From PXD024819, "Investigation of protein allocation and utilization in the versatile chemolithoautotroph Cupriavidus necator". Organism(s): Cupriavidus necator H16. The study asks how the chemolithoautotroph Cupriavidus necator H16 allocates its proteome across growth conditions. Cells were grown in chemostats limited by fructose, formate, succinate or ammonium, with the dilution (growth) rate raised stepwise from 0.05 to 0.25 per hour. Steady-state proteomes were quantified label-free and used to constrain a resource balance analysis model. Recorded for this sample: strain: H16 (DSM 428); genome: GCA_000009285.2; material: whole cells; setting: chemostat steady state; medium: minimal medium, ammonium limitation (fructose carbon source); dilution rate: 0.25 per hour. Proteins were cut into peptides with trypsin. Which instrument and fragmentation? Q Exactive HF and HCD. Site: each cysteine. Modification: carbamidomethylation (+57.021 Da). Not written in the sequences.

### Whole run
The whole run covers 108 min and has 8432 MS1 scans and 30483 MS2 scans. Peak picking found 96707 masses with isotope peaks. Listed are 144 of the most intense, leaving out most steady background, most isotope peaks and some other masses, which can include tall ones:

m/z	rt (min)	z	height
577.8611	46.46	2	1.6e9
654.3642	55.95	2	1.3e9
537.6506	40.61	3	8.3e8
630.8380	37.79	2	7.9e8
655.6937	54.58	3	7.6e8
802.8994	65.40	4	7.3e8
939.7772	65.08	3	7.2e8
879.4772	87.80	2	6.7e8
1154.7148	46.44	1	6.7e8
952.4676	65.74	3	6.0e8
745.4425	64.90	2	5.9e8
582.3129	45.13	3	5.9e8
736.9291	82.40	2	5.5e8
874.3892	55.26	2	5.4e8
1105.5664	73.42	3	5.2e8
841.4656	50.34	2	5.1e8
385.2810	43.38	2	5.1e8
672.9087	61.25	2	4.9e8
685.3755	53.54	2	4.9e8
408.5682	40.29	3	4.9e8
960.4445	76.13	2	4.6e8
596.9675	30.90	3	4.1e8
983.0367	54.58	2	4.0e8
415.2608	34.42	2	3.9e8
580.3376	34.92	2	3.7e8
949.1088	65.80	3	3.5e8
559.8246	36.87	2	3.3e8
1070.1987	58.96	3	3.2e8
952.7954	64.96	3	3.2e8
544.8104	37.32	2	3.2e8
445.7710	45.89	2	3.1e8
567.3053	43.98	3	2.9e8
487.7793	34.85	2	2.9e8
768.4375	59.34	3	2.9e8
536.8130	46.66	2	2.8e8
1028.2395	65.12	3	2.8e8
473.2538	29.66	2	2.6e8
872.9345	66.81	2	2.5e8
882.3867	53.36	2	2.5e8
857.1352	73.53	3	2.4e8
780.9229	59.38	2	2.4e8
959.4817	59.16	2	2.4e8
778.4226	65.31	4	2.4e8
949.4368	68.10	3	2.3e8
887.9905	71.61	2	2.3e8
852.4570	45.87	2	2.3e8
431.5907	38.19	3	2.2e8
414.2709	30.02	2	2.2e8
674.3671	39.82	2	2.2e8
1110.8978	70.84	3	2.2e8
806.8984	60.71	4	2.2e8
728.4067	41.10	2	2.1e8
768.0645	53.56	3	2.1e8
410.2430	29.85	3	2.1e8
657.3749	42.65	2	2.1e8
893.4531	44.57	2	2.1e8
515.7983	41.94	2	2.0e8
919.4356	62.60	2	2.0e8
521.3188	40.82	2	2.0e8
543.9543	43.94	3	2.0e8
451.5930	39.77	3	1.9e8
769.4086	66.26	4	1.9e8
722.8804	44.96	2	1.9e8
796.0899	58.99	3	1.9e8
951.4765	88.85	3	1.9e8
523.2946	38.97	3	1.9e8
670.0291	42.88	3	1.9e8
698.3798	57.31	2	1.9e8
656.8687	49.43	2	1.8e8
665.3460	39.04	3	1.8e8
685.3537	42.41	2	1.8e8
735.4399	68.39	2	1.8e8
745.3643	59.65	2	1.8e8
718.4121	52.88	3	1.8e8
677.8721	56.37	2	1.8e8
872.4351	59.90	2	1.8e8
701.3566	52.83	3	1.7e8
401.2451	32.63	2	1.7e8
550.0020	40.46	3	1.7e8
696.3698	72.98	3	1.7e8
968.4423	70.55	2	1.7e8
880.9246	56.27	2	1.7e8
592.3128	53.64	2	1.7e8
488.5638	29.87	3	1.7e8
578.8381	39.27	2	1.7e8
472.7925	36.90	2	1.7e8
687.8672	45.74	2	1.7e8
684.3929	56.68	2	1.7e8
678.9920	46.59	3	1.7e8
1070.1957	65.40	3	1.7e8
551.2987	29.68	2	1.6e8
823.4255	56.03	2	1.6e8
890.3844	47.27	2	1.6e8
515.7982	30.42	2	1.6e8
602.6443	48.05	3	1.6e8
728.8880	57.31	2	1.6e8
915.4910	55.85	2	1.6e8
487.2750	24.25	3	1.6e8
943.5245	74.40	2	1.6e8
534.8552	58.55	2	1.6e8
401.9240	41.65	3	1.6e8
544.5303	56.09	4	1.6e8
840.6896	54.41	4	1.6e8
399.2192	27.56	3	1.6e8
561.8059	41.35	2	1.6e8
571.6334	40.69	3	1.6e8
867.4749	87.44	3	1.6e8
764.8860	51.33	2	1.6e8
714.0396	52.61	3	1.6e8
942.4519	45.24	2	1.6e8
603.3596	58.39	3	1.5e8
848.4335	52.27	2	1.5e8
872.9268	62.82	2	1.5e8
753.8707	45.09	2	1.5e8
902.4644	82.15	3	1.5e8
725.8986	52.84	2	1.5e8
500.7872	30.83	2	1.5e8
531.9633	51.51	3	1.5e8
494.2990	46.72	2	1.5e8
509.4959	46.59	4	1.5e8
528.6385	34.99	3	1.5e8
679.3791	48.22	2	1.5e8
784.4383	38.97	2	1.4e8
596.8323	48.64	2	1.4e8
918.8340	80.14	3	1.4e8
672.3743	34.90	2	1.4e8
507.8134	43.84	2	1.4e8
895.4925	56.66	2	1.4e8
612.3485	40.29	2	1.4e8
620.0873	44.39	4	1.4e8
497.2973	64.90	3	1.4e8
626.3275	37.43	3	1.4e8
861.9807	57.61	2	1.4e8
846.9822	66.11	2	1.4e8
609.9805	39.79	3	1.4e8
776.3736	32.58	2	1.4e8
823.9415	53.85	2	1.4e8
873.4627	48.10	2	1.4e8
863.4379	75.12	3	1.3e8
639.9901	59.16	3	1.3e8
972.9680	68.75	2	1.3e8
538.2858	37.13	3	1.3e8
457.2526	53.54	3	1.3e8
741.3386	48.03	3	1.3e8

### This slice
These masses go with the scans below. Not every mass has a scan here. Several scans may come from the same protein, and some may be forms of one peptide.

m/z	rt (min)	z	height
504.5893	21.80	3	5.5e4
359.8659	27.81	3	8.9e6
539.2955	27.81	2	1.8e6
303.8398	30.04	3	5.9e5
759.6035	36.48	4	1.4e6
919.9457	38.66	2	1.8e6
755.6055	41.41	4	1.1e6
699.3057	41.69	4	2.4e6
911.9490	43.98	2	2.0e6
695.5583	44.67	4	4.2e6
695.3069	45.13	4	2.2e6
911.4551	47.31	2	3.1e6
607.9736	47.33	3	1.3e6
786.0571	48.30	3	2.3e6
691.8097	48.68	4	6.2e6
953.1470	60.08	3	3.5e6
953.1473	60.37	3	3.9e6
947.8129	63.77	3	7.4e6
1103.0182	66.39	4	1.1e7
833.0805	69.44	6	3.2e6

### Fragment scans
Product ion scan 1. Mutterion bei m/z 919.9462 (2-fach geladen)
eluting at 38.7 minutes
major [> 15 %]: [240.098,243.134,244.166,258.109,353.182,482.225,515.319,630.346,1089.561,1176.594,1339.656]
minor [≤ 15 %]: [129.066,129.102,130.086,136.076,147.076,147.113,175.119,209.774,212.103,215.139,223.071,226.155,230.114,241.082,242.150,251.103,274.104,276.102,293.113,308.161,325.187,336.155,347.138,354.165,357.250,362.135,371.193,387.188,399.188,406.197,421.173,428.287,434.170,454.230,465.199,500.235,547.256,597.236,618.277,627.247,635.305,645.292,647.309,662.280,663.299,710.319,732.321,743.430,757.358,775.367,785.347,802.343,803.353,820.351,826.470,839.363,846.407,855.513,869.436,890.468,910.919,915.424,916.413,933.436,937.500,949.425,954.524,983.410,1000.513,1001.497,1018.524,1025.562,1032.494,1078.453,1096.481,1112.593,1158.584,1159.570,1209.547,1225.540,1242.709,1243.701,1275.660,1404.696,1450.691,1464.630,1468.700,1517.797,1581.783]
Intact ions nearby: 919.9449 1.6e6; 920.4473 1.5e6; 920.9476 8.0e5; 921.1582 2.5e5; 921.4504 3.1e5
Rank 1: EQLEYSAQM[Oxidation]IN[Deamidated]SAIPK
Certainty: 99%
From: Uptake hydrogenase large subunit (hoxG, P31891)
Fragment matches: 129.10 is y1-H2O | 130.09 is y1-NH3 | 136.08 is imm(Y) | 147.11 is y1 | 215.14 is int. LE-CO | 226.16 is y2-H2O | 230.11 is a2 | 240.10 is b2-H2O | 241.08 is b2-NH3 | 242.15 is int. QL | 243.13 is int. LE | 244.17 is y2 | 251.10 is int. YS | 258.11 is b2 | 274.10 is int. N[Deamidated]SA | 276.10 is int. QM[Oxidation] | 293.11 is int. EY | 347.14 is int. AQM[Oxidation] | 353.18 is b3-H2O | 354.17 is b3-NH3 | 357.25 is y3 | 371.19 is b3 | 387.19 is int. IN[Deamidated]SA | 406.20 is int. LEY | 428.29 is y4 | 434.17 is int. SAQM[Oxidation] | 482.23 is b4-H2O | 500.24 is b4 | 515.32 is y5 | 630.35 is y6 | 635.31 is a5 | 645.29 is b5-H2O | 663.30 is b5 | 732.32 is b6-H2O | 743.43 is y7 | 803.35 is b7-H2O | 826.47 is y8-CH4SO | 890.47 is y8 | 949.43 is b8 | 954.52 is y9-CH4SO | 1000.51 is y9-H2O | 1001.50 is y9-NH3 | 1018.52 is y9 | 1025.56 is y10-CH4SO | 1078.45 is b9-H2O | 1089.56 is y10 | 1112.59 is y11-CH4SO | 1158.58 is y11-H2O | 1159.57 is y11-NH3 | 1176.59 is y11 | 1209.55 is b10 | 1275.66 is y12-CH4SO | 1339.66 is y12 | 1404.70 is y13-CH4SO | 1450.69 is y13-H2O | 1464.63 is b13-H2O | 1468.70 is y13 | 1581.78 is y14

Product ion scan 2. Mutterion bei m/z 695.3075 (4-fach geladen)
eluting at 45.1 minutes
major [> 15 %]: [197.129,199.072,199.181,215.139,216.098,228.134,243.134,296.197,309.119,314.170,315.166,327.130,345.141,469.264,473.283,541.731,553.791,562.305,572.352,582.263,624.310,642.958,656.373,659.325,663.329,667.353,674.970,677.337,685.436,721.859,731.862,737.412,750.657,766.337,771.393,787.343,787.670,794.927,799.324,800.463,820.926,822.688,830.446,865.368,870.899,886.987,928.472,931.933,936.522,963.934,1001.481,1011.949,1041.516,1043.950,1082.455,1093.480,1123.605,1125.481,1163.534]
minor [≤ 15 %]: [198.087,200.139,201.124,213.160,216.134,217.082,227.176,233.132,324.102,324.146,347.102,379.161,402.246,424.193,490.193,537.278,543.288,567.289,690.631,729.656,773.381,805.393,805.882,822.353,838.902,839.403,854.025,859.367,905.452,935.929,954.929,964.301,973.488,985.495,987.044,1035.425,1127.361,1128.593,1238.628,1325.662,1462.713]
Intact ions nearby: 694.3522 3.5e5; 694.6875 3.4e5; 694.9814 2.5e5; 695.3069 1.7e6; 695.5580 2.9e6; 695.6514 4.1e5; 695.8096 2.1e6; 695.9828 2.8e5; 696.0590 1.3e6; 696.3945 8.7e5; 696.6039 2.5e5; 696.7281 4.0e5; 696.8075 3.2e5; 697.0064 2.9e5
Rank 1: ALESQYCGEMM[Oxidation]HSDWHDLVANIR
Certainty: 70%
Could also be: ALESQYCGEM[Oxidation]MHSDWHDLVANIR (prob. 25%)
These differ only in where the modification sits.
From: Uptake hydrogenase large subunit (hoxG, P31891)
Fragment matches (top candidate): 314.17 is b3 | 327.13 is int. ESQ-H2O | 345.14 is int. ESQ | 347.10 is int. CGE | 379.16 is int. SQY | 402.25 is y3 | 469.26 is y8++ | 473.28 is y4 | 553.79 is y9-NH3++ | 562.31 is y9++ | 572.35 is y5 | 642.96 is y16+++ | 663.33 is y11++ | 685.44 is y6 | 731.86 is y12++ | 750.66 is y18+++ | 800.46 is y7 | 822.35 is y20+++ | 822.69 is y20+++ 13C | 838.90 is y14-CH4SO++ | 839.40 is y14-CH4SO++ 13C | 865.37 is y21+++ | 870.90 is y14++ | 931.93 is y16-CH4SO++ | 954.93 is y16-H2O++ | 963.93 is y16++ | 1011.95 is y17-CH4SO++ | 1043.95 is y17++ | 1093.48 is y18-CH4SO++ | 1123.61 is y9 | 1125.48 is y18++ | 1238.63 is y10 | 1325.66 is y11 | 1462.71 is y12

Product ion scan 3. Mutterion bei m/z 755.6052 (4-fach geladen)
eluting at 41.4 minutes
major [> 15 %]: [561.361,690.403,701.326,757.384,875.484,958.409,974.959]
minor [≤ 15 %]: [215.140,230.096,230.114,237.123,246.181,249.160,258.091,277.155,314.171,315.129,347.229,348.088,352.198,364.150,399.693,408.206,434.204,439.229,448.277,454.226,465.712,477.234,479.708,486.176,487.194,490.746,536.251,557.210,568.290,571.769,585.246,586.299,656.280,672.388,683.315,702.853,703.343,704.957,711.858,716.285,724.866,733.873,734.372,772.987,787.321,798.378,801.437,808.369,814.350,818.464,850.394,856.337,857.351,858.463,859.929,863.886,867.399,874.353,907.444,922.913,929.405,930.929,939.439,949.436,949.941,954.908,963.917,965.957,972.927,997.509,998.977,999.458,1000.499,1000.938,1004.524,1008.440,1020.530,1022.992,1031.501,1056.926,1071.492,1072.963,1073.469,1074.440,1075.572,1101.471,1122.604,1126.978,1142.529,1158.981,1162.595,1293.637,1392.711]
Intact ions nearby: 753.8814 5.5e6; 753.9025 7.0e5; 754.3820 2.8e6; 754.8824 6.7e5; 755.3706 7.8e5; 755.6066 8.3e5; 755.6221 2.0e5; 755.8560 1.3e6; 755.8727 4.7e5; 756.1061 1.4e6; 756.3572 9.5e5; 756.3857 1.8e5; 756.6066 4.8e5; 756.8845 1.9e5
Rank 1: TLHSFDPCLACSTHVMSAEGQELTTVK
Certainty: 99%
From: Uptake hydrogenase large subunit (hoxG, P31891)
Fragment matches: 215.14 is b2 | 230.10 is int. PC-CO | 246.18 is y2 | 258.09 is int. PC | 315.13 is int. EGQ | 347.23 is y3 | 352.20 is b3 | 399.69 is b7++ | 439.23 is b4 | 448.28 is y4 | 479.71 is b8++ | 486.18 is int. CSTH | 487.19 is int. HSFD | 536.25 is b9++ | 561.36 is y5 | 568.29 is b5-H2O | 571.77 is b10++ | 586.30 is b5 | 672.39 is y6-H2O | 683.32 is b6-H2O | 690.40 is y6 | 701.33 is b6 | 798.38 is b7 | 801.44 is y7-NH3 | 814.35 is b14++ | 818.46 is y7 | 858.46 is y8-NH3 | 863.89 is b15++ | 875.48 is y8 | 929.41 is b16++ | 930.93 is y17-NH3++ | 939.44 is y17++ | 958.41 is b8 | 963.92 is b17-H2O++ | 965.96 is y18-H2O++ | 972.93 is b17++ | 974.96 is y18++ | 1004.52 is y9 | 1008.44 is b18++ | 1022.99 is y19-NH3++ | 1031.50 is y19++ | 1071.49 is b9 | 1072.96 is b19++ | 1073.47 is b19++ 13C | 1075.57 is y10 | 1101.47 is b20++ | 1142.53 is b10 | 1162.60 is y11 | 1293.64 is y12 | 1392.71 is y13

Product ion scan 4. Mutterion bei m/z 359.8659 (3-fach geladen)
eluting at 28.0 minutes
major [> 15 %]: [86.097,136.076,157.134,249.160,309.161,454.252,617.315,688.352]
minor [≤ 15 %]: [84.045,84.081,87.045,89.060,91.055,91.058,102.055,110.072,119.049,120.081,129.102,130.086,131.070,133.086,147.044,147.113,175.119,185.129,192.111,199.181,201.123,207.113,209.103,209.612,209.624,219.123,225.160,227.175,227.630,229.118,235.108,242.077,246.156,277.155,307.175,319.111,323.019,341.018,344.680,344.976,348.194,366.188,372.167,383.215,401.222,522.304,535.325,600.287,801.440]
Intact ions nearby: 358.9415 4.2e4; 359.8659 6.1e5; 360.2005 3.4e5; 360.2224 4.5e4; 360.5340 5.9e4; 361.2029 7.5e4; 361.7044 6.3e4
Rank 1: YILAYAHAR
Certainty: 99%
From: Uptake hydrogenase large subunit (hoxG, P31891)
Fragment matches: 86.10 is imm(L/I) | 110.07 is imm(H) | 136.08 is imm(Y) | 157.13 is int. LA-CO | 175.12 is y1 | 185.13 is int. LA | 192.11 is y3++ | 199.18 is int. IL-CO | 207.11 is int. AY-CO | 209.10 is int. AH | 227.18 is int. IL | 227.63 is y4++ | 235.11 is int. AY | 246.16 is y2 | 249.16 is a2 | 277.16 is b2 | 309.16 is y5++ | 344.68 is y6++ | 348.19 is int. LAY | 366.19 is y3-NH3 | 372.17 is int. YAH | 383.22 is y3 | 401.22 is y7++ | 454.25 is y4 | 600.29 is y5-NH3 | 617.32 is y5 | 688.35 is y6 | 801.44 is y7

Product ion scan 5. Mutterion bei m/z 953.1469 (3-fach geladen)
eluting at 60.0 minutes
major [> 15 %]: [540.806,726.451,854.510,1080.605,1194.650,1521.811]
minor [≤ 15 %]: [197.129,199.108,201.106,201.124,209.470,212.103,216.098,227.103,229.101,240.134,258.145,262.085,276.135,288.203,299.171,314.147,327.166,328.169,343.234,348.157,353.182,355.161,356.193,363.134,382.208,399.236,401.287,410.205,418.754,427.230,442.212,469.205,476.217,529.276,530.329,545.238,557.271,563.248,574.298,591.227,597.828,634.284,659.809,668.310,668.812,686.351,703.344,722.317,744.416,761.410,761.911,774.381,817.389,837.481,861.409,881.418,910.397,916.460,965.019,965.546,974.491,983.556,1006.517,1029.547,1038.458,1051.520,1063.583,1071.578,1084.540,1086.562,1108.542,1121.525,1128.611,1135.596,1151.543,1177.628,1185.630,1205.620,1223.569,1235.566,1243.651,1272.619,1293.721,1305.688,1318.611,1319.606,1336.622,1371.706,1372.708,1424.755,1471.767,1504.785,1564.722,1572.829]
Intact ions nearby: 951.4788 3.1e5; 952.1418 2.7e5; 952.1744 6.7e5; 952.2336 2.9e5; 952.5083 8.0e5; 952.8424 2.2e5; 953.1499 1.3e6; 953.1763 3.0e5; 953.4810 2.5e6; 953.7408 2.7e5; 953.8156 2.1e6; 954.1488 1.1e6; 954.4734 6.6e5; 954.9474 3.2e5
Rank 1: GQIGAFEASLM[Oxidation]NTPMVNPEQPVEILR
Certainty: 99%
From: Uptake hydrogenase large subunit (hoxG, P31891)
Fragment matches: 197.13 is int. PV | 199.11 is int. TP | 201.11 is int. PM-CO | 201.12 is int. SL | 212.10 is int. NP | 216.10 is int. NT | 227.10 is int. PE | 229.10 is int. PM | 262.09 is int. M[Oxidation]N | 276.14 is int. GAF | 288.20 is y2 | 299.17 is b3 | 328.17 is int. PMV | 348.16 is int. AFE | 355.16 is int. PEQ | 356.19 is b4 | 363.13 is int. M[Oxidation]NT | 399.24 is a5 | 401.29 is y3 | 410.21 is b5-NH3 | 418.75 is y7-H2O++ | 427.23 is b5 | 442.21 is int. PMVN | 469.21 is int. NPEQ | 476.22 is int. LM[Oxidation]NT | 530.33 is y4 | 540.81 is y9++ | 557.27 is b6-NH3 | 574.30 is b6 | 597.83 is y10++ | 668.31 is int. PMVNPE | 703.34 is b7 | 726.45 is y6 | 761.41 is y13++ | 761.91 is y13++ 13C | 774.38 is b8 | 837.48 is y7-NH3 | 854.51 is y7 | 861.41 is b9 | 965.55 is y8-H2O | 974.49 is b10 | 983.56 is y8 | 1063.58 is y9-NH3 | 1080.61 is y9 | 1121.53 is b11 | 1177.63 is y10-NH3 | 1194.65 is y10 | 1235.57 is b12 | 1272.62 is b13-CH4SO | 1293.72 is y11 | 1318.61 is b13-H2O | 1319.61 is b13-NH3 | 1336.62 is b13 | 1424.76 is y12 | 1504.79 is y13-NH3 | 1521.81 is y13 | 1564.72 is b15

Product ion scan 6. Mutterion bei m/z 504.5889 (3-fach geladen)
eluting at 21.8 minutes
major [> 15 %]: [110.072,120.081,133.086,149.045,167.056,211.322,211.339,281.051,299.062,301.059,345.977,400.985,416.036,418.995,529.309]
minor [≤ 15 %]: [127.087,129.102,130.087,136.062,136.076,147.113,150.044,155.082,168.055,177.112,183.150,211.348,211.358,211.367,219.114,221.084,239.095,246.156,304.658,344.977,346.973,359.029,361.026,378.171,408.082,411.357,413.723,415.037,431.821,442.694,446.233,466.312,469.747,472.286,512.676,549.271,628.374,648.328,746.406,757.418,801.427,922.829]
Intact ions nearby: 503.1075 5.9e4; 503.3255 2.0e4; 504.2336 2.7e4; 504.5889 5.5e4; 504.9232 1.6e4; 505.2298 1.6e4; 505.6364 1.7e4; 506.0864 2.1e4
Rank 1: WRGHAM[Oxidation]EVGPLSR
Certainty: 75%
From: Uptake hydrogenase large subunit (hoxG, P31891), if the peptide is right
Fragment matches: 110.07 is imm(H) | 304.66 is b5++ | 378.17 is b6++ | 442.69 is b7++ | 472.29 is y4 | 529.31 is y5 | 628.37 is y6 | 757.42 is y7

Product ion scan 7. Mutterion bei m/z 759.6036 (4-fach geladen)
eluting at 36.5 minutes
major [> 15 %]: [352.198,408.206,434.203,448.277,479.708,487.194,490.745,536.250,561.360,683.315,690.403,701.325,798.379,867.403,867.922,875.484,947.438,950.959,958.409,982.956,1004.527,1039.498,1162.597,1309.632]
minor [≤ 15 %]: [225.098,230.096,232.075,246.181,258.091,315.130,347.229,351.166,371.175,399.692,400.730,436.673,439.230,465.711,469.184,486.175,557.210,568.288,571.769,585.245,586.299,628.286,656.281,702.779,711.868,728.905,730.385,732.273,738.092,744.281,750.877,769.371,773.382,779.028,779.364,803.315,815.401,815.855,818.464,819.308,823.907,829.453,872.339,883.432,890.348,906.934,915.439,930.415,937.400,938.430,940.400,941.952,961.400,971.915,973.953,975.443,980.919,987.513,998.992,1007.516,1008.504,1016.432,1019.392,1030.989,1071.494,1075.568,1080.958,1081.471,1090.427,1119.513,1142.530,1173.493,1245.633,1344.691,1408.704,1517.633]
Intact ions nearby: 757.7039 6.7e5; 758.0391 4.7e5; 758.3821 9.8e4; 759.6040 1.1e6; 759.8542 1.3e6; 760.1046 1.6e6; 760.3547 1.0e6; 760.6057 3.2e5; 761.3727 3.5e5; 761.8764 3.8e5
Compared with scan 3, the neutral mass is about 15.99 Da heavier. Recurring here: that scan's y4, y5, y6, y7, y8, y9, y10 and y11. Moved by the same mass, divided by the ion's charge: scan 3's b16++ to 937.40, b17++ to 980.92, b18++ to 1016.43, b19++ to 1080.96, y12 to 1309.63.
Rank 1: TLHSFDPCLACSTHVM[Oxidation]SAEGQELTTVK
Certainty: 99%
From: Uptake hydrogenase large subunit (hoxG, P31891)
Fragment matches: 225.10 is int. HS | 230.10 is int. PC-CO | 232.08 is int. AC | 246.18 is y2 | 258.09 is int. PC | 315.13 is int. EGQ | 347.23 is y3 | 351.17 is b6++ | 352.20 is b3 | 371.18 is int. PCL | 399.69 is b7++ | 400.73 is y7-H2O++ | 439.23 is b4 | 448.28 is y4 | 479.71 is b8++ | 486.18 is int. CSTH | 487.19 is int. HSFD | 536.25 is b9++ | 561.36 is y5 | 568.29 is b5-H2O | 571.77 is b10++ | 586.30 is b5 | 683.32 is b6-H2O | 690.40 is y6 | 701.33 is b6 | 773.38 is y14++ | 779.03 is y21+++ | 779.36 is y21+++ 13C | 798.38 is b7 | 818.46 is y7 | 823.91 is y15++ | 875.48 is y8 | 915.44 is y17-CH4SO++ | 930.42 is a8 | 937.40 is b16++ | 938.43 is y17-H2O++ | 940.40 is b8-H2O | 947.44 is y17++ | 950.96 is y18-CH4SO++ | 958.41 is b8 | 971.92 is b17-H2O++ | 973.95 is y18-H2O++ | 980.92 is b17++ | 982.96 is y18++ | 1004.53 is y9 | 1016.43 is b18++ | 1030.99 is y19-NH3++ | 1039.50 is y19++ | 1071.49 is b9 | 1075.57 is y10 | 1080.96 is b19++ | 1119.51 is y20++ | 1142.53 is b10 | 1162.60 is y11 | 1173.49 is b21++ | 1245.63 is y12-CH4SO | 1309.63 is y12 | 1408.70 is y13

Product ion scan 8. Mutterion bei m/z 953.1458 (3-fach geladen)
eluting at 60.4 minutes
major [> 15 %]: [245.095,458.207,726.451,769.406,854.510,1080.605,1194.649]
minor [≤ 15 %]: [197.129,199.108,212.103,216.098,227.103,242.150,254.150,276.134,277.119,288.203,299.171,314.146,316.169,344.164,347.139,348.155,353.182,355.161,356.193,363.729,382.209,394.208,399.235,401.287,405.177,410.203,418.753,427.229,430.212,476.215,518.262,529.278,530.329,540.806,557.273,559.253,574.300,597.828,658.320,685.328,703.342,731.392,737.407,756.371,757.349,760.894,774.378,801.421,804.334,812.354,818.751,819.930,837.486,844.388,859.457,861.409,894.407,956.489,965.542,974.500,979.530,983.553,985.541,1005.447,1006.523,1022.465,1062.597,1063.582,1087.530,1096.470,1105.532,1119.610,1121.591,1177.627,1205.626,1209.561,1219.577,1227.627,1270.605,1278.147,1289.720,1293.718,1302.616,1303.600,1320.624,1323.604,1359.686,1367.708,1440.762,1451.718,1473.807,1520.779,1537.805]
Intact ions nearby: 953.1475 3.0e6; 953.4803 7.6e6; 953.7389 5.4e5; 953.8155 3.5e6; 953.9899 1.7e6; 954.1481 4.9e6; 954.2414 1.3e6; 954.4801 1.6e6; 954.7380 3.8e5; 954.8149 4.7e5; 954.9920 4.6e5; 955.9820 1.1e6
Same precursor as scan 5 and at about the same time. A modification may sit on another residue here, which would move the fragments between the two sites. Shared peaks include scan 5's y6, y7, y8, y9, y9++, y10, y10++ and y11.
Rank 1: GQIGAFEASLMNTPM[Oxidation]VNPEQPVEILR
Certainty: 99%
From: Uptake hydrogenase large subunit (hoxG, P31891)
Fragment matches: 197.13 is int. PV | 199.11 is int. TP | 212.10 is int. NP | 216.10 is int. NT | 227.10 is int. PE | 242.15 is int. QI | 245.10 is int. PM[Oxidation] | 276.13 is int. GAF | 277.12 is int. FE | 288.20 is y2 | 299.17 is b3 | 344.16 is int. PM[Oxidation]V | 347.14 is int. MNT | 348.16 is int. AFE | 355.16 is int. PEQ | 356.19 is b4 | 363.73 is y6++ | 399.24 is a5 | 401.29 is y3 | 405.18 is int. GAFE | 410.20 is b5-NH3 | 418.75 is y7-H2O++ | 427.23 is b5 | 458.21 is int. PM[Oxidation]VN | 530.33 is y4 | 540.81 is y9++ | 557.27 is b6-NH3 | 574.30 is b6 | 597.83 is y10++ | 685.33 is b7-H2O | 703.34 is b7 | 726.45 is y6 | 737.41 is y13-CH4SO++ | 756.37 is b8-H2O | 757.35 is b8-NH3 | 760.89 is y13-NH3++ | 769.41 is y13++ | 774.38 is b8 | 819.93 is y14++ | 837.49 is y7-NH3 | 844.39 is b9-NH3 | 854.51 is y7 | 861.41 is b9 | 956.49 is b10-H2O | 965.54 is y8-H2O | 974.50 is b10 | 983.55 is y8 | 1062.60 is y9-H2O | 1063.58 is y9-NH3 | 1080.61 is y9 | 1087.53 is b11-H2O | 1105.53 is b11 | 1177.63 is y10-NH3 | 1194.65 is y10 | 1219.58 is b12 | 1293.72 is y11 | 1302.62 is b13-H2O | 1303.60 is b13-NH3 | 1320.62 is b13 | 1440.76 is y12 | 1473.81 is y13-CH4SO | 1520.78 is y13-NH3 | 1537.81 is y13

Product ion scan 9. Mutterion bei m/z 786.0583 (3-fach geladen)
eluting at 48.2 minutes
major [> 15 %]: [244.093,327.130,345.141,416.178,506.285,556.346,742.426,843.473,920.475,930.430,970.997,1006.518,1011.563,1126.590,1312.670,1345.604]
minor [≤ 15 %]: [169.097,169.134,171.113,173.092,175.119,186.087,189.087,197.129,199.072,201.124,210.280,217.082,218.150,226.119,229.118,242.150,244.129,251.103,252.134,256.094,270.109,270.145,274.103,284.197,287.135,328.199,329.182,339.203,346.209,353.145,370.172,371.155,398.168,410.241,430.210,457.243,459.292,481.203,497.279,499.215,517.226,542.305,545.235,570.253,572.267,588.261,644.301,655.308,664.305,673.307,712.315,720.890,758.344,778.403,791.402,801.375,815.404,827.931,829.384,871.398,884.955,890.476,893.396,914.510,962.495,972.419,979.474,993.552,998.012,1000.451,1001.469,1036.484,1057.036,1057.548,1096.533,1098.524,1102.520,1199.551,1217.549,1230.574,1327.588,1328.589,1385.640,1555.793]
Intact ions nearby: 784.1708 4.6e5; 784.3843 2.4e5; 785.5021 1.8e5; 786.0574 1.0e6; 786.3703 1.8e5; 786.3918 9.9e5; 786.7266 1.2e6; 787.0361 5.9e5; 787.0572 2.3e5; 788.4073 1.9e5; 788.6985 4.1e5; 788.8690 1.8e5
Rank 1: AGDTATANVDKWDPATWPLQAK
Certainty: 99%
From: Uptake hydrogenase large subunit (hoxG, P31891)
Fragment matches: 169.10 is int. PA | 173.09 is int. TA | 186.09 is int. AN | 189.09 is int. DT-CO | 199.07 is int. DT-H2O | 201.12 is y2-NH3 | 217.08 is int. DT | 218.15 is y2 | 242.15 is int. LQ | 244.09 is b3 | 244.13 is int. DK | 252.13 is int. PAT-H2O | 256.09 is int. GDT-H2O | 270.15 is int. PAT | 274.10 is int. GDT | 287.14 is int. TAN | 327.13 is b4-H2O | 328.20 is y3-H2O | 329.18 is y3-NH3 | 339.20 is int. PLQ | 345.14 is b4 | 346.21 is y3 | 398.17 is b5-H2O | 410.24 is int. PLQA | 416.18 is b5 | 430.21 is int. DKW | 457.24 is int. NVDK | 459.29 is y4 | 497.28 is y9-H2O++ | 499.22 is b6-H2O | 506.29 is y9++ | 517.23 is b6 | 545.24 is int. DKWD | 556.35 is y5 | 570.25 is b7-H2O | 588.26 is b7 | 664.31 is b13-H2O++ | 673.31 is b13++ | 720.89 is y12++ | 742.43 is y6 | 778.40 is y13++ | 801.38 is b9 | 827.93 is y14++ | 843.47 is y7 | 884.96 is y15++ | 914.51 is y8 | 920.48 is y16++ | 971.00 is y17++ | 993.55 is y9-H2O | 998.01 is y18-NH3++ | 1006.52 is y18++ | 1011.56 is y9 | 1057.04 is y19++ | 1096.53 is b21-H2O++ | 1126.59 is y10 | 1230.57 is b12 | 1312.67 is y11 | 1327.59 is b13-H2O | 1328.59 is b13-H2O 13C | 1345.60 is b13 | 1555.79 is y13

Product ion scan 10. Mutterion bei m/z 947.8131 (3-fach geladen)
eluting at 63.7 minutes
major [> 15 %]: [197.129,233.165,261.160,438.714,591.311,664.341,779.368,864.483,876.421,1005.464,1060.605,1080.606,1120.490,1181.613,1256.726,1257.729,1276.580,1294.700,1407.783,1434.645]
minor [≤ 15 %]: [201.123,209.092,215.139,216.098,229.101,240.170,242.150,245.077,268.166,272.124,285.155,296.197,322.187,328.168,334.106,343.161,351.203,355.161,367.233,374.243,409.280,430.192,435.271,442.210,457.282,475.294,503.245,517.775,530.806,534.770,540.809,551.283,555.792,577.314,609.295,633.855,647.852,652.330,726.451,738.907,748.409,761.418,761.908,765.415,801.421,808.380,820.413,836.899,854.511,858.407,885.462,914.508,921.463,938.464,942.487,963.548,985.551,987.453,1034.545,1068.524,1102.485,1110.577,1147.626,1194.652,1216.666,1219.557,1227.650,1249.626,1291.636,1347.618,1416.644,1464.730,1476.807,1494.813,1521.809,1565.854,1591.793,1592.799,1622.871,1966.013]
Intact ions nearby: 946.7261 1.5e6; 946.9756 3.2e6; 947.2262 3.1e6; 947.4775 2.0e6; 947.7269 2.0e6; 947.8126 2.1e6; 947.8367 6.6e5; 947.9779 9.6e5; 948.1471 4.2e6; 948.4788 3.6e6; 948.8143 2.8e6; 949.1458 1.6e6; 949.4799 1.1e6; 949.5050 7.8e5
Rank 1: FIITLCHGPAALLSAGVDEPNGGDLFR isolated at M+1
Certainty: 90%
From: Protein deglycase HchA (hchA, Q0K1I7)
Fragment matches: 216.10 is int. SAG | 233.17 is a2 | 261.16 is b2 | 272.12 is int. GVD | 322.19 is y2 | 343.16 is int. AGVD | 374.24 is b3 | 435.27 is y3 | 457.28 is b4-H2O | 475.29 is b4 | 555.79 is b10++ | 591.31 is b11++ | 647.85 is b12++ | 664.34 is y6 | 738.91 is b14-H2O++ | 748.41 is b6 | 858.41 is y8-NH3 | 885.46 is b7 | 942.49 is b8 | 987.45 is y9-NH3 | 1102.49 is y10-NH3 | 1110.58 is b10 | 1181.61 is b11 | 1294.70 is b12 | 1407.78 is b13 | 1416.64 is y14-NH3 | 1476.81 is b14-H2O | 1494.81 is b14 | 1565.85 is b15 | 1622.87 is b16 | 1966.01 is b19

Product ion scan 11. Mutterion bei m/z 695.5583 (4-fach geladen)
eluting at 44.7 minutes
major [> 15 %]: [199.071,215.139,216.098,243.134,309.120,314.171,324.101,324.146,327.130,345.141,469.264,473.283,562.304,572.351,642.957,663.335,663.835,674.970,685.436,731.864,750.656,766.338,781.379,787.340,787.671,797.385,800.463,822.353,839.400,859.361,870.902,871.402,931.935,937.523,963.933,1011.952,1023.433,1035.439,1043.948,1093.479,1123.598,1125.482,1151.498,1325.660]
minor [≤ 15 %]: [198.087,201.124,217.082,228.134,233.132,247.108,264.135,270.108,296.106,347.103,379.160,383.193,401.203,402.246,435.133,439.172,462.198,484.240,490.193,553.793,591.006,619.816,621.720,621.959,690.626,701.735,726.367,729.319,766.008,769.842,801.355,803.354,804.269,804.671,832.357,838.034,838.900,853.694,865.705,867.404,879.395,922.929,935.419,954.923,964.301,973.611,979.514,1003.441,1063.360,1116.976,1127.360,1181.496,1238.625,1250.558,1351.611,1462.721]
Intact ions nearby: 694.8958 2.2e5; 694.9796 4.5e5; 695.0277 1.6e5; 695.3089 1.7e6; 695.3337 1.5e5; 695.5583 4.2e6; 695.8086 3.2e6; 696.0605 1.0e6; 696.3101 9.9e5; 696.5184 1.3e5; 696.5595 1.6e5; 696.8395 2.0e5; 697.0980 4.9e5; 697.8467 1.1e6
Rank 1: ALESQYCGEM[Oxidation]MHSDWHDLVANIR isolated at M+1
Certainty: 90%
Could also be: ALESQYCGEMM[Oxidation]HSDWHDLVANIR isolated at M+1 (prob. 10%)
These differ only in where the modification sits.
From: Uptake hydrogenase large subunit (hoxG, P31891)
Fragment matches (top candidate): 198.09 is int. SQ-H2O | 199.07 is int. ES-H2O | 215.14 is int. LE-CO | 216.10 is int. SQ | 217.08 is int. ES | 228.13 is int. NI | 243.13 is int. LE | 296.11 is int. YC-CO | 314.17 is b3 | 324.10 is int. YC | 324.15 is int. WH | 327.13 is int. ESQ-H2O | 345.14 is int. ESQ | 347.10 is int. CGE | 379.16 is int. SQY | 383.19 is b4-H2O | 401.20 is b4 | 402.25 is y3 | 439.17 is int. DWH | 469.26 is y8++ | 473.28 is y4 | 553.79 is y9-NH3++ | 562.30 is y9++ | 572.35 is y5 | 619.82 is y10++ | 642.96 is y16+++ | 663.34 is y11++ | 663.84 is y11++ 13C | 685.44 is y6 | 731.86 is y12++ | 750.66 is y18+++ | 797.39 is y13++ | 800.46 is y7 | 822.35 is y20+++ | 838.90 is y14-CH4SO++ | 839.40 is y14-CH4SO++ 13C | 870.90 is y14++ | 871.40 is y14++ 13C | 931.94 is y16-CH4SO++ | 935.42 is y15++ | 937.52 is y8 | 954.92 is y16-H2O++ | 963.93 is y16++ | 1011.95 is y17-CH4SO++ | 1035.44 is y17-NH3++ | 1043.95 is y17++ | 1093.48 is y18-CH4SO++ | 1116.98 is y18-NH3++ | 1123.60 is y9 | 1125.48 is y18++ | 1238.63 is y10 | 1325.66 is y11 | 1462.72 is y12

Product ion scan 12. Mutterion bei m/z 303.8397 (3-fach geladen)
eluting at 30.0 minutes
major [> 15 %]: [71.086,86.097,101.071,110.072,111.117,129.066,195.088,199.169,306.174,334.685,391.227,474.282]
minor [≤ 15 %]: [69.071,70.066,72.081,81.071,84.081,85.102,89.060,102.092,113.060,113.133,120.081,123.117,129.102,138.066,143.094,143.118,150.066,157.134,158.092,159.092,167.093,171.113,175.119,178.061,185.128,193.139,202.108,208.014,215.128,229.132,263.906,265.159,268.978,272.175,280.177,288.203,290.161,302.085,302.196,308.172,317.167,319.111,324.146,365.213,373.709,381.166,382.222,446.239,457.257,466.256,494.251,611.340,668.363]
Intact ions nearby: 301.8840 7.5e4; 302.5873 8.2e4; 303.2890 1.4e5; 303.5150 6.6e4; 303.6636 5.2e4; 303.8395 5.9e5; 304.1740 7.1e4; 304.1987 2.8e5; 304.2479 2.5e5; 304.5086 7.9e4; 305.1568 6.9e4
Rank 1: GALGHWIR
Certainty: 99%
From: Uptake hydrogenase large subunit (hoxG, P31891)
Fragment matches: 86.10 is imm(L/I) | 101.07 is a2 | 110.07 is imm(H) | 129.07 is b2 | 143.12 is int. LG-CO | 157.13 is int. AL-CO | 158.09 is y1-NH3 | 159.09 is imm(W) | 167.09 is int. GH-CO | 171.11 is int. LG | 175.12 is y1 | 185.13 is int. AL | 195.09 is int. GH | 229.13 is y3-NH3++ | 288.20 is y2 | 306.17 is y4++ | 308.17 is int. LGH | 324.15 is int. HW | 334.69 is y5++ | 381.17 is int. GHW | 391.23 is y6++ | 457.26 is y3-NH3 | 474.28 is y3 | 494.25 is int. LGHW | 611.34 is y4 | 668.36 is y5

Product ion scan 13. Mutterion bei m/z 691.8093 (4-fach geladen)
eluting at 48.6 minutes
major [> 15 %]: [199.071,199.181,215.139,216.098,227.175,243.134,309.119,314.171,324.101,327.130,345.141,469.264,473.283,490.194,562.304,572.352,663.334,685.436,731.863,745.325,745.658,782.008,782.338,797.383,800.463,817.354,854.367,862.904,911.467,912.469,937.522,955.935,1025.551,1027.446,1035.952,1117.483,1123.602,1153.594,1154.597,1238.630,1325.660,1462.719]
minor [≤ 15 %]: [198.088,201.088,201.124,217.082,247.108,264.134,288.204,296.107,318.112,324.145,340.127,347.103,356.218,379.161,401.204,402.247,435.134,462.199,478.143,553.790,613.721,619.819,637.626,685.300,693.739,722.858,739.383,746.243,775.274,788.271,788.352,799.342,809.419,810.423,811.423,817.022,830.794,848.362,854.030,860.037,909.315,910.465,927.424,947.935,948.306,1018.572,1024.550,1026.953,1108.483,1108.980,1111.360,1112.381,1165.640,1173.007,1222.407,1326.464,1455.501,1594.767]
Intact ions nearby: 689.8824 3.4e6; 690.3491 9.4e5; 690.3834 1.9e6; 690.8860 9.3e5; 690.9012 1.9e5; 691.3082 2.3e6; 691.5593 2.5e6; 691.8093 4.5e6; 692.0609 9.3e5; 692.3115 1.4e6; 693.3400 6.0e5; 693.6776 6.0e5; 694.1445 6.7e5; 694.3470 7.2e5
Rank 1: ALESQYCGEMMHSDWHDLVANIR isolated at M+2
Certainty: 99%
From: Uptake hydrogenase large subunit (hoxG, P31891)
Fragment matches: 198.09 is int. SQ-H2O | 199.07 is int. ES-H2O | 215.14 is int. LE-CO | 216.10 is int. SQ | 217.08 is int. ES | 243.13 is int. LE | 288.20 is y2 | 296.11 is int. YC-CO | 314.17 is b3 | 318.11 is int. GEM | 324.10 is int. YC | 324.15 is int. WH | 327.13 is int. ESQ-H2O | 340.13 is int. HSD | 345.14 is int. ESQ | 347.10 is int. CGE | 379.16 is int. SQY | 401.20 is b4 | 402.25 is y3 | 469.26 is y8++ | 473.28 is y4 | 478.14 is int. CGEM | 553.79 is y9-NH3++ | 562.30 is y9++ | 572.35 is y5 | 619.82 is y10++ | 637.63 is y16+++ | 663.33 is y11++ | 685.44 is y6 | 722.86 is y12-H2O++ | 731.86 is y12++ | 745.33 is y18+++ | 745.66 is y18+++ 13C | 797.38 is y13++ | 800.46 is y7 | 817.02 is y20+++ | 817.35 is y20+++ 13C | 860.04 is y21+++ | 862.90 is y14++ | 927.42 is y15++ | 937.52 is y8 | 955.94 is y16++ | 1026.95 is y17-H2O++ | 1027.45 is y17-NH3++ | 1035.95 is y17++ | 1108.48 is y18-H2O++ | 1108.98 is y18-H2O++ 13C | 1117.48 is y18++ | 1123.60 is y9 | 1173.01 is y19-NH3++ | 1238.63 is y10 | 1325.66 is y11 | 1462.72 is y12

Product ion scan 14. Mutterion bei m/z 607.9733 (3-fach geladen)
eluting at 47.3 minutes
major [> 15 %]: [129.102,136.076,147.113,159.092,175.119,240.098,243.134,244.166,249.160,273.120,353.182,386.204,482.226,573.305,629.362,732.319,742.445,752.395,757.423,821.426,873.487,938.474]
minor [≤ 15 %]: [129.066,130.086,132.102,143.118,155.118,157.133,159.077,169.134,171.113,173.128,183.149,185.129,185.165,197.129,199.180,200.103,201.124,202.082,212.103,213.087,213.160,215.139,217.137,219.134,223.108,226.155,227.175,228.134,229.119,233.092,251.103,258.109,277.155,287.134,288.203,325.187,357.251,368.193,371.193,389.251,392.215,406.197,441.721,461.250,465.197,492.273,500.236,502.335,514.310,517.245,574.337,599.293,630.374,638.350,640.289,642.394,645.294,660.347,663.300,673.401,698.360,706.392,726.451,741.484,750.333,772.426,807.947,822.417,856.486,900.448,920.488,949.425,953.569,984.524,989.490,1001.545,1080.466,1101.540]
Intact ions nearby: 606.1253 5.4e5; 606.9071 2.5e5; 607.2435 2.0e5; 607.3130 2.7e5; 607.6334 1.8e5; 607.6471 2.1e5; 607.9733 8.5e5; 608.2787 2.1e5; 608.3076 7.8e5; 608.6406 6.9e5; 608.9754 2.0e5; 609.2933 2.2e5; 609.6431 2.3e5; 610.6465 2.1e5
Relative to scan 1, the neutral mass is about 16.98 Da lighter. The peaks in common include scan 1's b2, b3, b4, b5, b8, y1, y2 and y3. Moved by the same mass: that scan's y8 to 873.49, y9 to 1001.55.
Rank 1: EQLEYSAQMINSAIPK
Certainty: 99%
From: Uptake hydrogenase large subunit (hoxG, P31891)
Fragment matches: 129.10 is y1-H2O | 130.09 is y1-NH3 | 136.08 is imm(Y) | 147.11 is y1 | 157.13 is int. AI-CO | 159.08 is int. SA | 185.13 is int. AI | 200.10 is int. AQ | 202.08 is int. NS | 215.14 is int. LE-CO | 223.11 is int. YS-CO | 226.16 is y2-H2O | 228.13 is int. IN | 233.09 is int. YS-H2O | 240.10 is b2-H2O | 243.13 is int. LE | 244.17 is y2 | 249.16 is y5-H2O++ | 251.10 is int. YS | 258.11 is b2 | 273.12 is int. NSA | 287.13 is int. SAQ | 353.18 is b3-H2O | 357.25 is y3 | 371.19 is b3 | 386.20 is int. INSA | 406.20 is int. LEY | 482.23 is b4-H2O | 492.27 is y9-H2O++ | 500.24 is b4 | 629.36 is y6 | 645.29 is b5-H2O | 663.30 is b5 | 732.32 is b6-H2O | 742.45 is y7 | 750.33 is b6 | 873.49 is y8 | 949.43 is b8 | 984.52 is y9-NH3 | 1001.55 is y9 | 1080.47 is b9

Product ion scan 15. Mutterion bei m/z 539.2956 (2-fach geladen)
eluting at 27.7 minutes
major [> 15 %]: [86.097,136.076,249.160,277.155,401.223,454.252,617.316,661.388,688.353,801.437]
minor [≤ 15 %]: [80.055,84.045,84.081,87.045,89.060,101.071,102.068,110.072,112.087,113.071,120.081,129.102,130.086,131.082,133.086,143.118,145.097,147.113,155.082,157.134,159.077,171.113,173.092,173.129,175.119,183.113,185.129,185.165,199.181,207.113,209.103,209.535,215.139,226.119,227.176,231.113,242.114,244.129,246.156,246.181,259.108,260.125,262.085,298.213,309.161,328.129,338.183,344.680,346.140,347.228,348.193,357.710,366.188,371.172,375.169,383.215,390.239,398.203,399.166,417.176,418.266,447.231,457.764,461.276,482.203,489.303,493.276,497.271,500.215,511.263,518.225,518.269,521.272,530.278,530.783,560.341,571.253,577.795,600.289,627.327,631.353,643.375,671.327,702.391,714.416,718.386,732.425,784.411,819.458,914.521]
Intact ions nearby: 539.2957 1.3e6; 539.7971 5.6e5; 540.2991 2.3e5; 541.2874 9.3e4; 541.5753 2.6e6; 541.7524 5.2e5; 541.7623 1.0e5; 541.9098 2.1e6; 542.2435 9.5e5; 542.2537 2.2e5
The same neutral mass as scan 4, at another charge and at about the same time. Recurring here: that scan's y3, y4, y5, y5++, y6, y6++, y7 and y7++.
Rank 1: YILAYAHAR
Certainty: 99%
From: Uptake hydrogenase large subunit (hoxG, P31891)
Fragment matches: 86.10 is imm(L/I) | 110.07 is imm(H) | 112.09 is imm(R-NH3) | 136.08 is imm(Y) | 157.13 is int. LA-CO | 175.12 is y1 | 185.13 is int. LA | 199.18 is int. IL-CO | 209.10 is int. AH | 227.18 is int. IL | 246.16 is y2 | 249.16 is a2 | 277.16 is b2 | 298.21 is int. ILA | 309.16 is y5++ | 344.68 is y6++ | 348.19 is int. LAY | 366.19 is y3-NH3 | 383.22 is y3 | 390.24 is b3 | 401.22 is y7++ | 454.25 is y4 | 457.76 is y8++ | 461.28 is b4 | 530.78 is precursor-NH3++ | 600.29 is y5-NH3 | 617.32 is y5 | 671.33 is y6-NH3 | 688.35 is y6 | 784.41 is y7-NH3 | 801.44 is y7 | 914.52 is y8

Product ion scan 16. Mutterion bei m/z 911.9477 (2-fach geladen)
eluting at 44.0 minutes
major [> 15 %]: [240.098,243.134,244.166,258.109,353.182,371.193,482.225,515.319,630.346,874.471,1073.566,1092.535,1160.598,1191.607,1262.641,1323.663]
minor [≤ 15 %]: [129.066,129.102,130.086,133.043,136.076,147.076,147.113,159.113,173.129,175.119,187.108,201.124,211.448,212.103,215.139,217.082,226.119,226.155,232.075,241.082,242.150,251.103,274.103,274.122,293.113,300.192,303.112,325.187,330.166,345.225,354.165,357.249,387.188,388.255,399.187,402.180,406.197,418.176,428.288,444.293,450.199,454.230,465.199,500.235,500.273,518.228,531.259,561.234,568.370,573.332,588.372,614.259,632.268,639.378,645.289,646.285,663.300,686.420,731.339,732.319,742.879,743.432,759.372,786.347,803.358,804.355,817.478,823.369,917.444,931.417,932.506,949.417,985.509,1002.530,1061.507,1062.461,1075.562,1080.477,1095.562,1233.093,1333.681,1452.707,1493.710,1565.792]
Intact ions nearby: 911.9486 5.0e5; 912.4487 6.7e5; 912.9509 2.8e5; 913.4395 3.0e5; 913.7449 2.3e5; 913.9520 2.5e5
Relative to scan 14, this peptide measures about 0.98 Da heavier. Shared peaks include that scan's b2, b3, b4, b5, b9, y1, y2 and y3. Moved by the same mass: scan 14's y6 to 630.35, y7 to 743.43, y8 to 874.47, y9 to 1002.53.
Rank 1: EQLEYSAQMIN[Deamidated]SAIPK
Certainty: 99%
From: Uptake hydrogenase large subunit (hoxG, P31891)
Fragment matches: 129.10 is y1-H2O | 130.09 is y1-NH3 | 136.08 is imm(Y) | 147.11 is y1 | 215.14 is int. LE-CO | 226.16 is y2-H2O | 240.10 is b2-H2O | 241.08 is b2-NH3 | 242.15 is int. QL | 243.13 is int. LE | 244.17 is y2 | 251.10 is int. YS | 258.11 is b2 | 274.10 is int. N[Deamidated]SA | 293.11 is int. EY | 353.18 is b3-H2O | 354.17 is b3-NH3 | 357.25 is y3 | 371.19 is b3 | 387.19 is int. IN[Deamidated]SA | 406.20 is int. LEY | 418.18 is int. SAQM | 428.29 is y4 | 450.20 is int. YSAQ | 482.23 is b4-H2O | 500.24 is b4 | 515.32 is y5 | 630.35 is y6 | 645.29 is b5-H2O | 663.30 is b5 | 732.32 is b6-H2O | 743.43 is y7 | 803.36 is b7-H2O | 874.47 is y8 | 931.42 is b8-H2O | 985.51 is y9-NH3 | 1002.53 is y9 | 1062.46 is b9-H2O | 1073.57 is y10 | 1080.48 is b9 | 1160.60 is y11 | 1323.66 is y12 | 1452.71 is y13 | 1565.79 is y14

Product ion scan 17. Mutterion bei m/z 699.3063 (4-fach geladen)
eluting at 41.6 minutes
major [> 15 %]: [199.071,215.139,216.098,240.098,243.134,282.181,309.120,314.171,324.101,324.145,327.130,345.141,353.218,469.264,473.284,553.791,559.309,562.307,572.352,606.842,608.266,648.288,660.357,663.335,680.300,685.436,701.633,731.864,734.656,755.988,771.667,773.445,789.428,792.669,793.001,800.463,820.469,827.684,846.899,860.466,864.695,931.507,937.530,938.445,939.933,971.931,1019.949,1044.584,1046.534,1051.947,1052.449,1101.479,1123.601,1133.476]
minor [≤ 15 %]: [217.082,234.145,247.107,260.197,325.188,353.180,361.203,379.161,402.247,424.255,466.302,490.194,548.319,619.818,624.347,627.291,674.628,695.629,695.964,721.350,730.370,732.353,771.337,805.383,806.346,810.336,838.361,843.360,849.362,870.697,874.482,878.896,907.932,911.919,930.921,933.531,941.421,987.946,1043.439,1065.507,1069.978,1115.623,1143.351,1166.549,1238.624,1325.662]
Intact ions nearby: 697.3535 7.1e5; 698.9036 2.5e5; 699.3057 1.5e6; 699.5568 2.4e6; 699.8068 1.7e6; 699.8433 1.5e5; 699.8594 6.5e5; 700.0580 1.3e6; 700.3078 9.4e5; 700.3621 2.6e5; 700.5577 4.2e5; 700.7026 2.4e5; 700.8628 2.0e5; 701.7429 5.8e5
Rank 1: ALESQYCGEM[Oxidation]M[Oxidation]HSDWHDLVANIR
Certainty: 99%
From: Uptake hydrogenase large subunit (hoxG, P31891)
Fragment matches: 314.17 is b3 | 327.13 is int. ESQ-H2O | 345.14 is int. ESQ | 379.16 is int. SQY | 402.25 is y3 | 469.26 is y8++ | 473.28 is y4 | 553.79 is y9-NH3++ | 562.31 is y9++ | 572.35 is y5 | 619.82 is y10++ | 648.29 is y16+++ | 663.34 is y11++ | 685.44 is y6 | 701.63 is y17+++ | 731.86 is y12++ | 755.99 is y18+++ | 800.46 is y7 | 805.38 is y13++ | 827.68 is y20+++ | 846.90 is y14-CH4SO++ | 870.70 is y21+++ | 878.90 is y14++ | 937.53 is y8 | 939.93 is y16-CH4SO++ | 971.93 is y16++ | 1019.95 is y17-CH4SO++ | 1043.44 is y17-NH3++ | 1051.95 is y17++ | 1052.45 is y17++ 13C | 1101.48 is y18-CH4SO++ | 1123.60 is y9 | 1133.48 is y18++ | 1238.62 is y10 | 1325.66 is y11

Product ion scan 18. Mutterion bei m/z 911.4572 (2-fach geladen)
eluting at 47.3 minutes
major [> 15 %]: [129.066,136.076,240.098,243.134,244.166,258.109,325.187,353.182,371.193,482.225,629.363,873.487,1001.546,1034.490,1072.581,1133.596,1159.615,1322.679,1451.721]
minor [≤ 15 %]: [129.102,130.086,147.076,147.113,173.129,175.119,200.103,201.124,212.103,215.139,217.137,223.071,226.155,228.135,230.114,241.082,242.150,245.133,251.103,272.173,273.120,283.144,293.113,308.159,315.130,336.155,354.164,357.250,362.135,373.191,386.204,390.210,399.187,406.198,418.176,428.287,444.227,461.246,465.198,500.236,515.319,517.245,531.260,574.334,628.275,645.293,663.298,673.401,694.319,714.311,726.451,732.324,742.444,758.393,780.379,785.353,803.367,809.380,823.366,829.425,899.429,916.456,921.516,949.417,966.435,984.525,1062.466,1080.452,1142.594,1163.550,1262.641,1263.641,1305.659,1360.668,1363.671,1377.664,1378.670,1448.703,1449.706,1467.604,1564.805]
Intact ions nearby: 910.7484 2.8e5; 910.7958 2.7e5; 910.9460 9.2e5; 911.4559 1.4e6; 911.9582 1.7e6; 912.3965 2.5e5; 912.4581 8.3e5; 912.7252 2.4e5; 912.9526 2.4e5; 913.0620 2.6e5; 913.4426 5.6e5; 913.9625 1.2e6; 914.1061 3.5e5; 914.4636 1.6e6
The same neutral mass as scan 14, in a different charge state and at about the same time. Recurring here: scan 14's b5, y1, y2, y3, y6, y7, y8 and y9.
Rank 1: EQLEYSAQMINSAIPK
Certainty: 99%
From: Uptake hydrogenase large subunit (hoxG, P31891)
Fragment matches: 129.10 is y1-H2O | 130.09 is y1-NH3 | 136.08 is imm(Y) | 147.11 is y1 | 200.10 is int. AQ | 215.14 is int. LE-CO | 217.14 is int. MI-CO | 226.16 is y2-H2O | 228.14 is int. IN | 230.11 is a2 | 240.10 is b2-H2O | 241.08 is b2-NH3 | 242.15 is int. QL | 243.13 is int. LE | 244.17 is y2 | 245.13 is int. MI | 251.10 is int. YS | 258.11 is b2 | 273.12 is int. NSA | 293.11 is int. EY | 353.18 is b3-H2O | 354.16 is b3-NH3 | 357.25 is y3 | 371.19 is b3 | 373.19 is int. QMI | 386.20 is int. INSA | 406.20 is int. LEY | 418.18 is int. SAQM | 428.29 is y4 | 444.23 is int. AQMI | 482.23 is b4-H2O | 500.24 is b4 | 515.32 is y5 | 629.36 is y6 | 645.29 is b5-H2O | 663.30 is b5 | 732.32 is b6-H2O | 742.44 is y7 | 873.49 is y8 | 984.53 is y9-NH3 | 1001.55 is y9 | 1062.47 is b9-H2O | 1072.58 is y10 | 1142.59 is y11-NH3 | 1159.62 is y11 | 1305.66 is y12-NH3 | 1322.68 is y12 | 1451.72 is y13 | 1564.81 is y14

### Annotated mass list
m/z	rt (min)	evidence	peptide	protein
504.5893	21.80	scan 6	WRGHAM[Oxidation]EVGPLSR (uncertain)	hoxG, if the peptide is right
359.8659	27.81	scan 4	YILAYAHAR	hoxG
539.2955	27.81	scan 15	YILAYAHAR	hoxG
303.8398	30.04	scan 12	GALGHWIR	hoxG
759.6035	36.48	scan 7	TLHSFDPCLACSTHVM[Oxidation]SAEGQELTTVK	hoxG
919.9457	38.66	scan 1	EQLEYSAQM[Oxidation]IN[Deamidated]SAIPK	hoxG
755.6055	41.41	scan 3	TLHSFDPCLACSTHVMSAEGQELTTVK	hoxG
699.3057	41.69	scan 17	ALESQYCGEM[Oxidation]M[Oxidation]HSDWHDLVANIR	hoxG
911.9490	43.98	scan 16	EQLEYSAQMIN[Deamidated]SAIPK	hoxG
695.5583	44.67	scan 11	ALESQYCGEM[Oxidation]MHSDWHDLVANIR isolated at M+1 (site uncertain)	hoxG
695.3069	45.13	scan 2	ALESQYCGEMM[Oxidation]HSDWHDLVANIR (site uncertain)	hoxG
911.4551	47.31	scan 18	EQLEYSAQMINSAIPK	hoxG
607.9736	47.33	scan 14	EQLEYSAQMINSAIPK	hoxG
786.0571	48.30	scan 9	AGDTATANVDKWDPATWPLQAK	hoxG
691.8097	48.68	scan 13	ALESQYCGEMMHSDWHDLVANIR isolated at M+2	hoxG
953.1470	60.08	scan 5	GQIGAFEASLM[Oxidation]NTPMVNPEQPVEILR	hoxG
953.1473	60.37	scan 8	GQIGAFEASLMNTPM[Oxidation]VNPEQPVEILR	hoxG
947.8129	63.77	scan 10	FIITLCHGPAALLSAGVDEPNGGDLFR isolated at M+1	hchA
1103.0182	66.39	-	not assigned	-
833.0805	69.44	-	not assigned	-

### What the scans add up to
- Scans 1, 2, 3, 4, 5, 7, 8, 9, 11, 12, 13, 14, 15, 16, 17 and 18: 7 peptides of Uptake hydrogenase large subunit (hoxG, P31891). These scans cover residues 417-425, 436-451, 477-521, 531-538 and 564-616 of its 618 residues. Scan 6 may belong here too.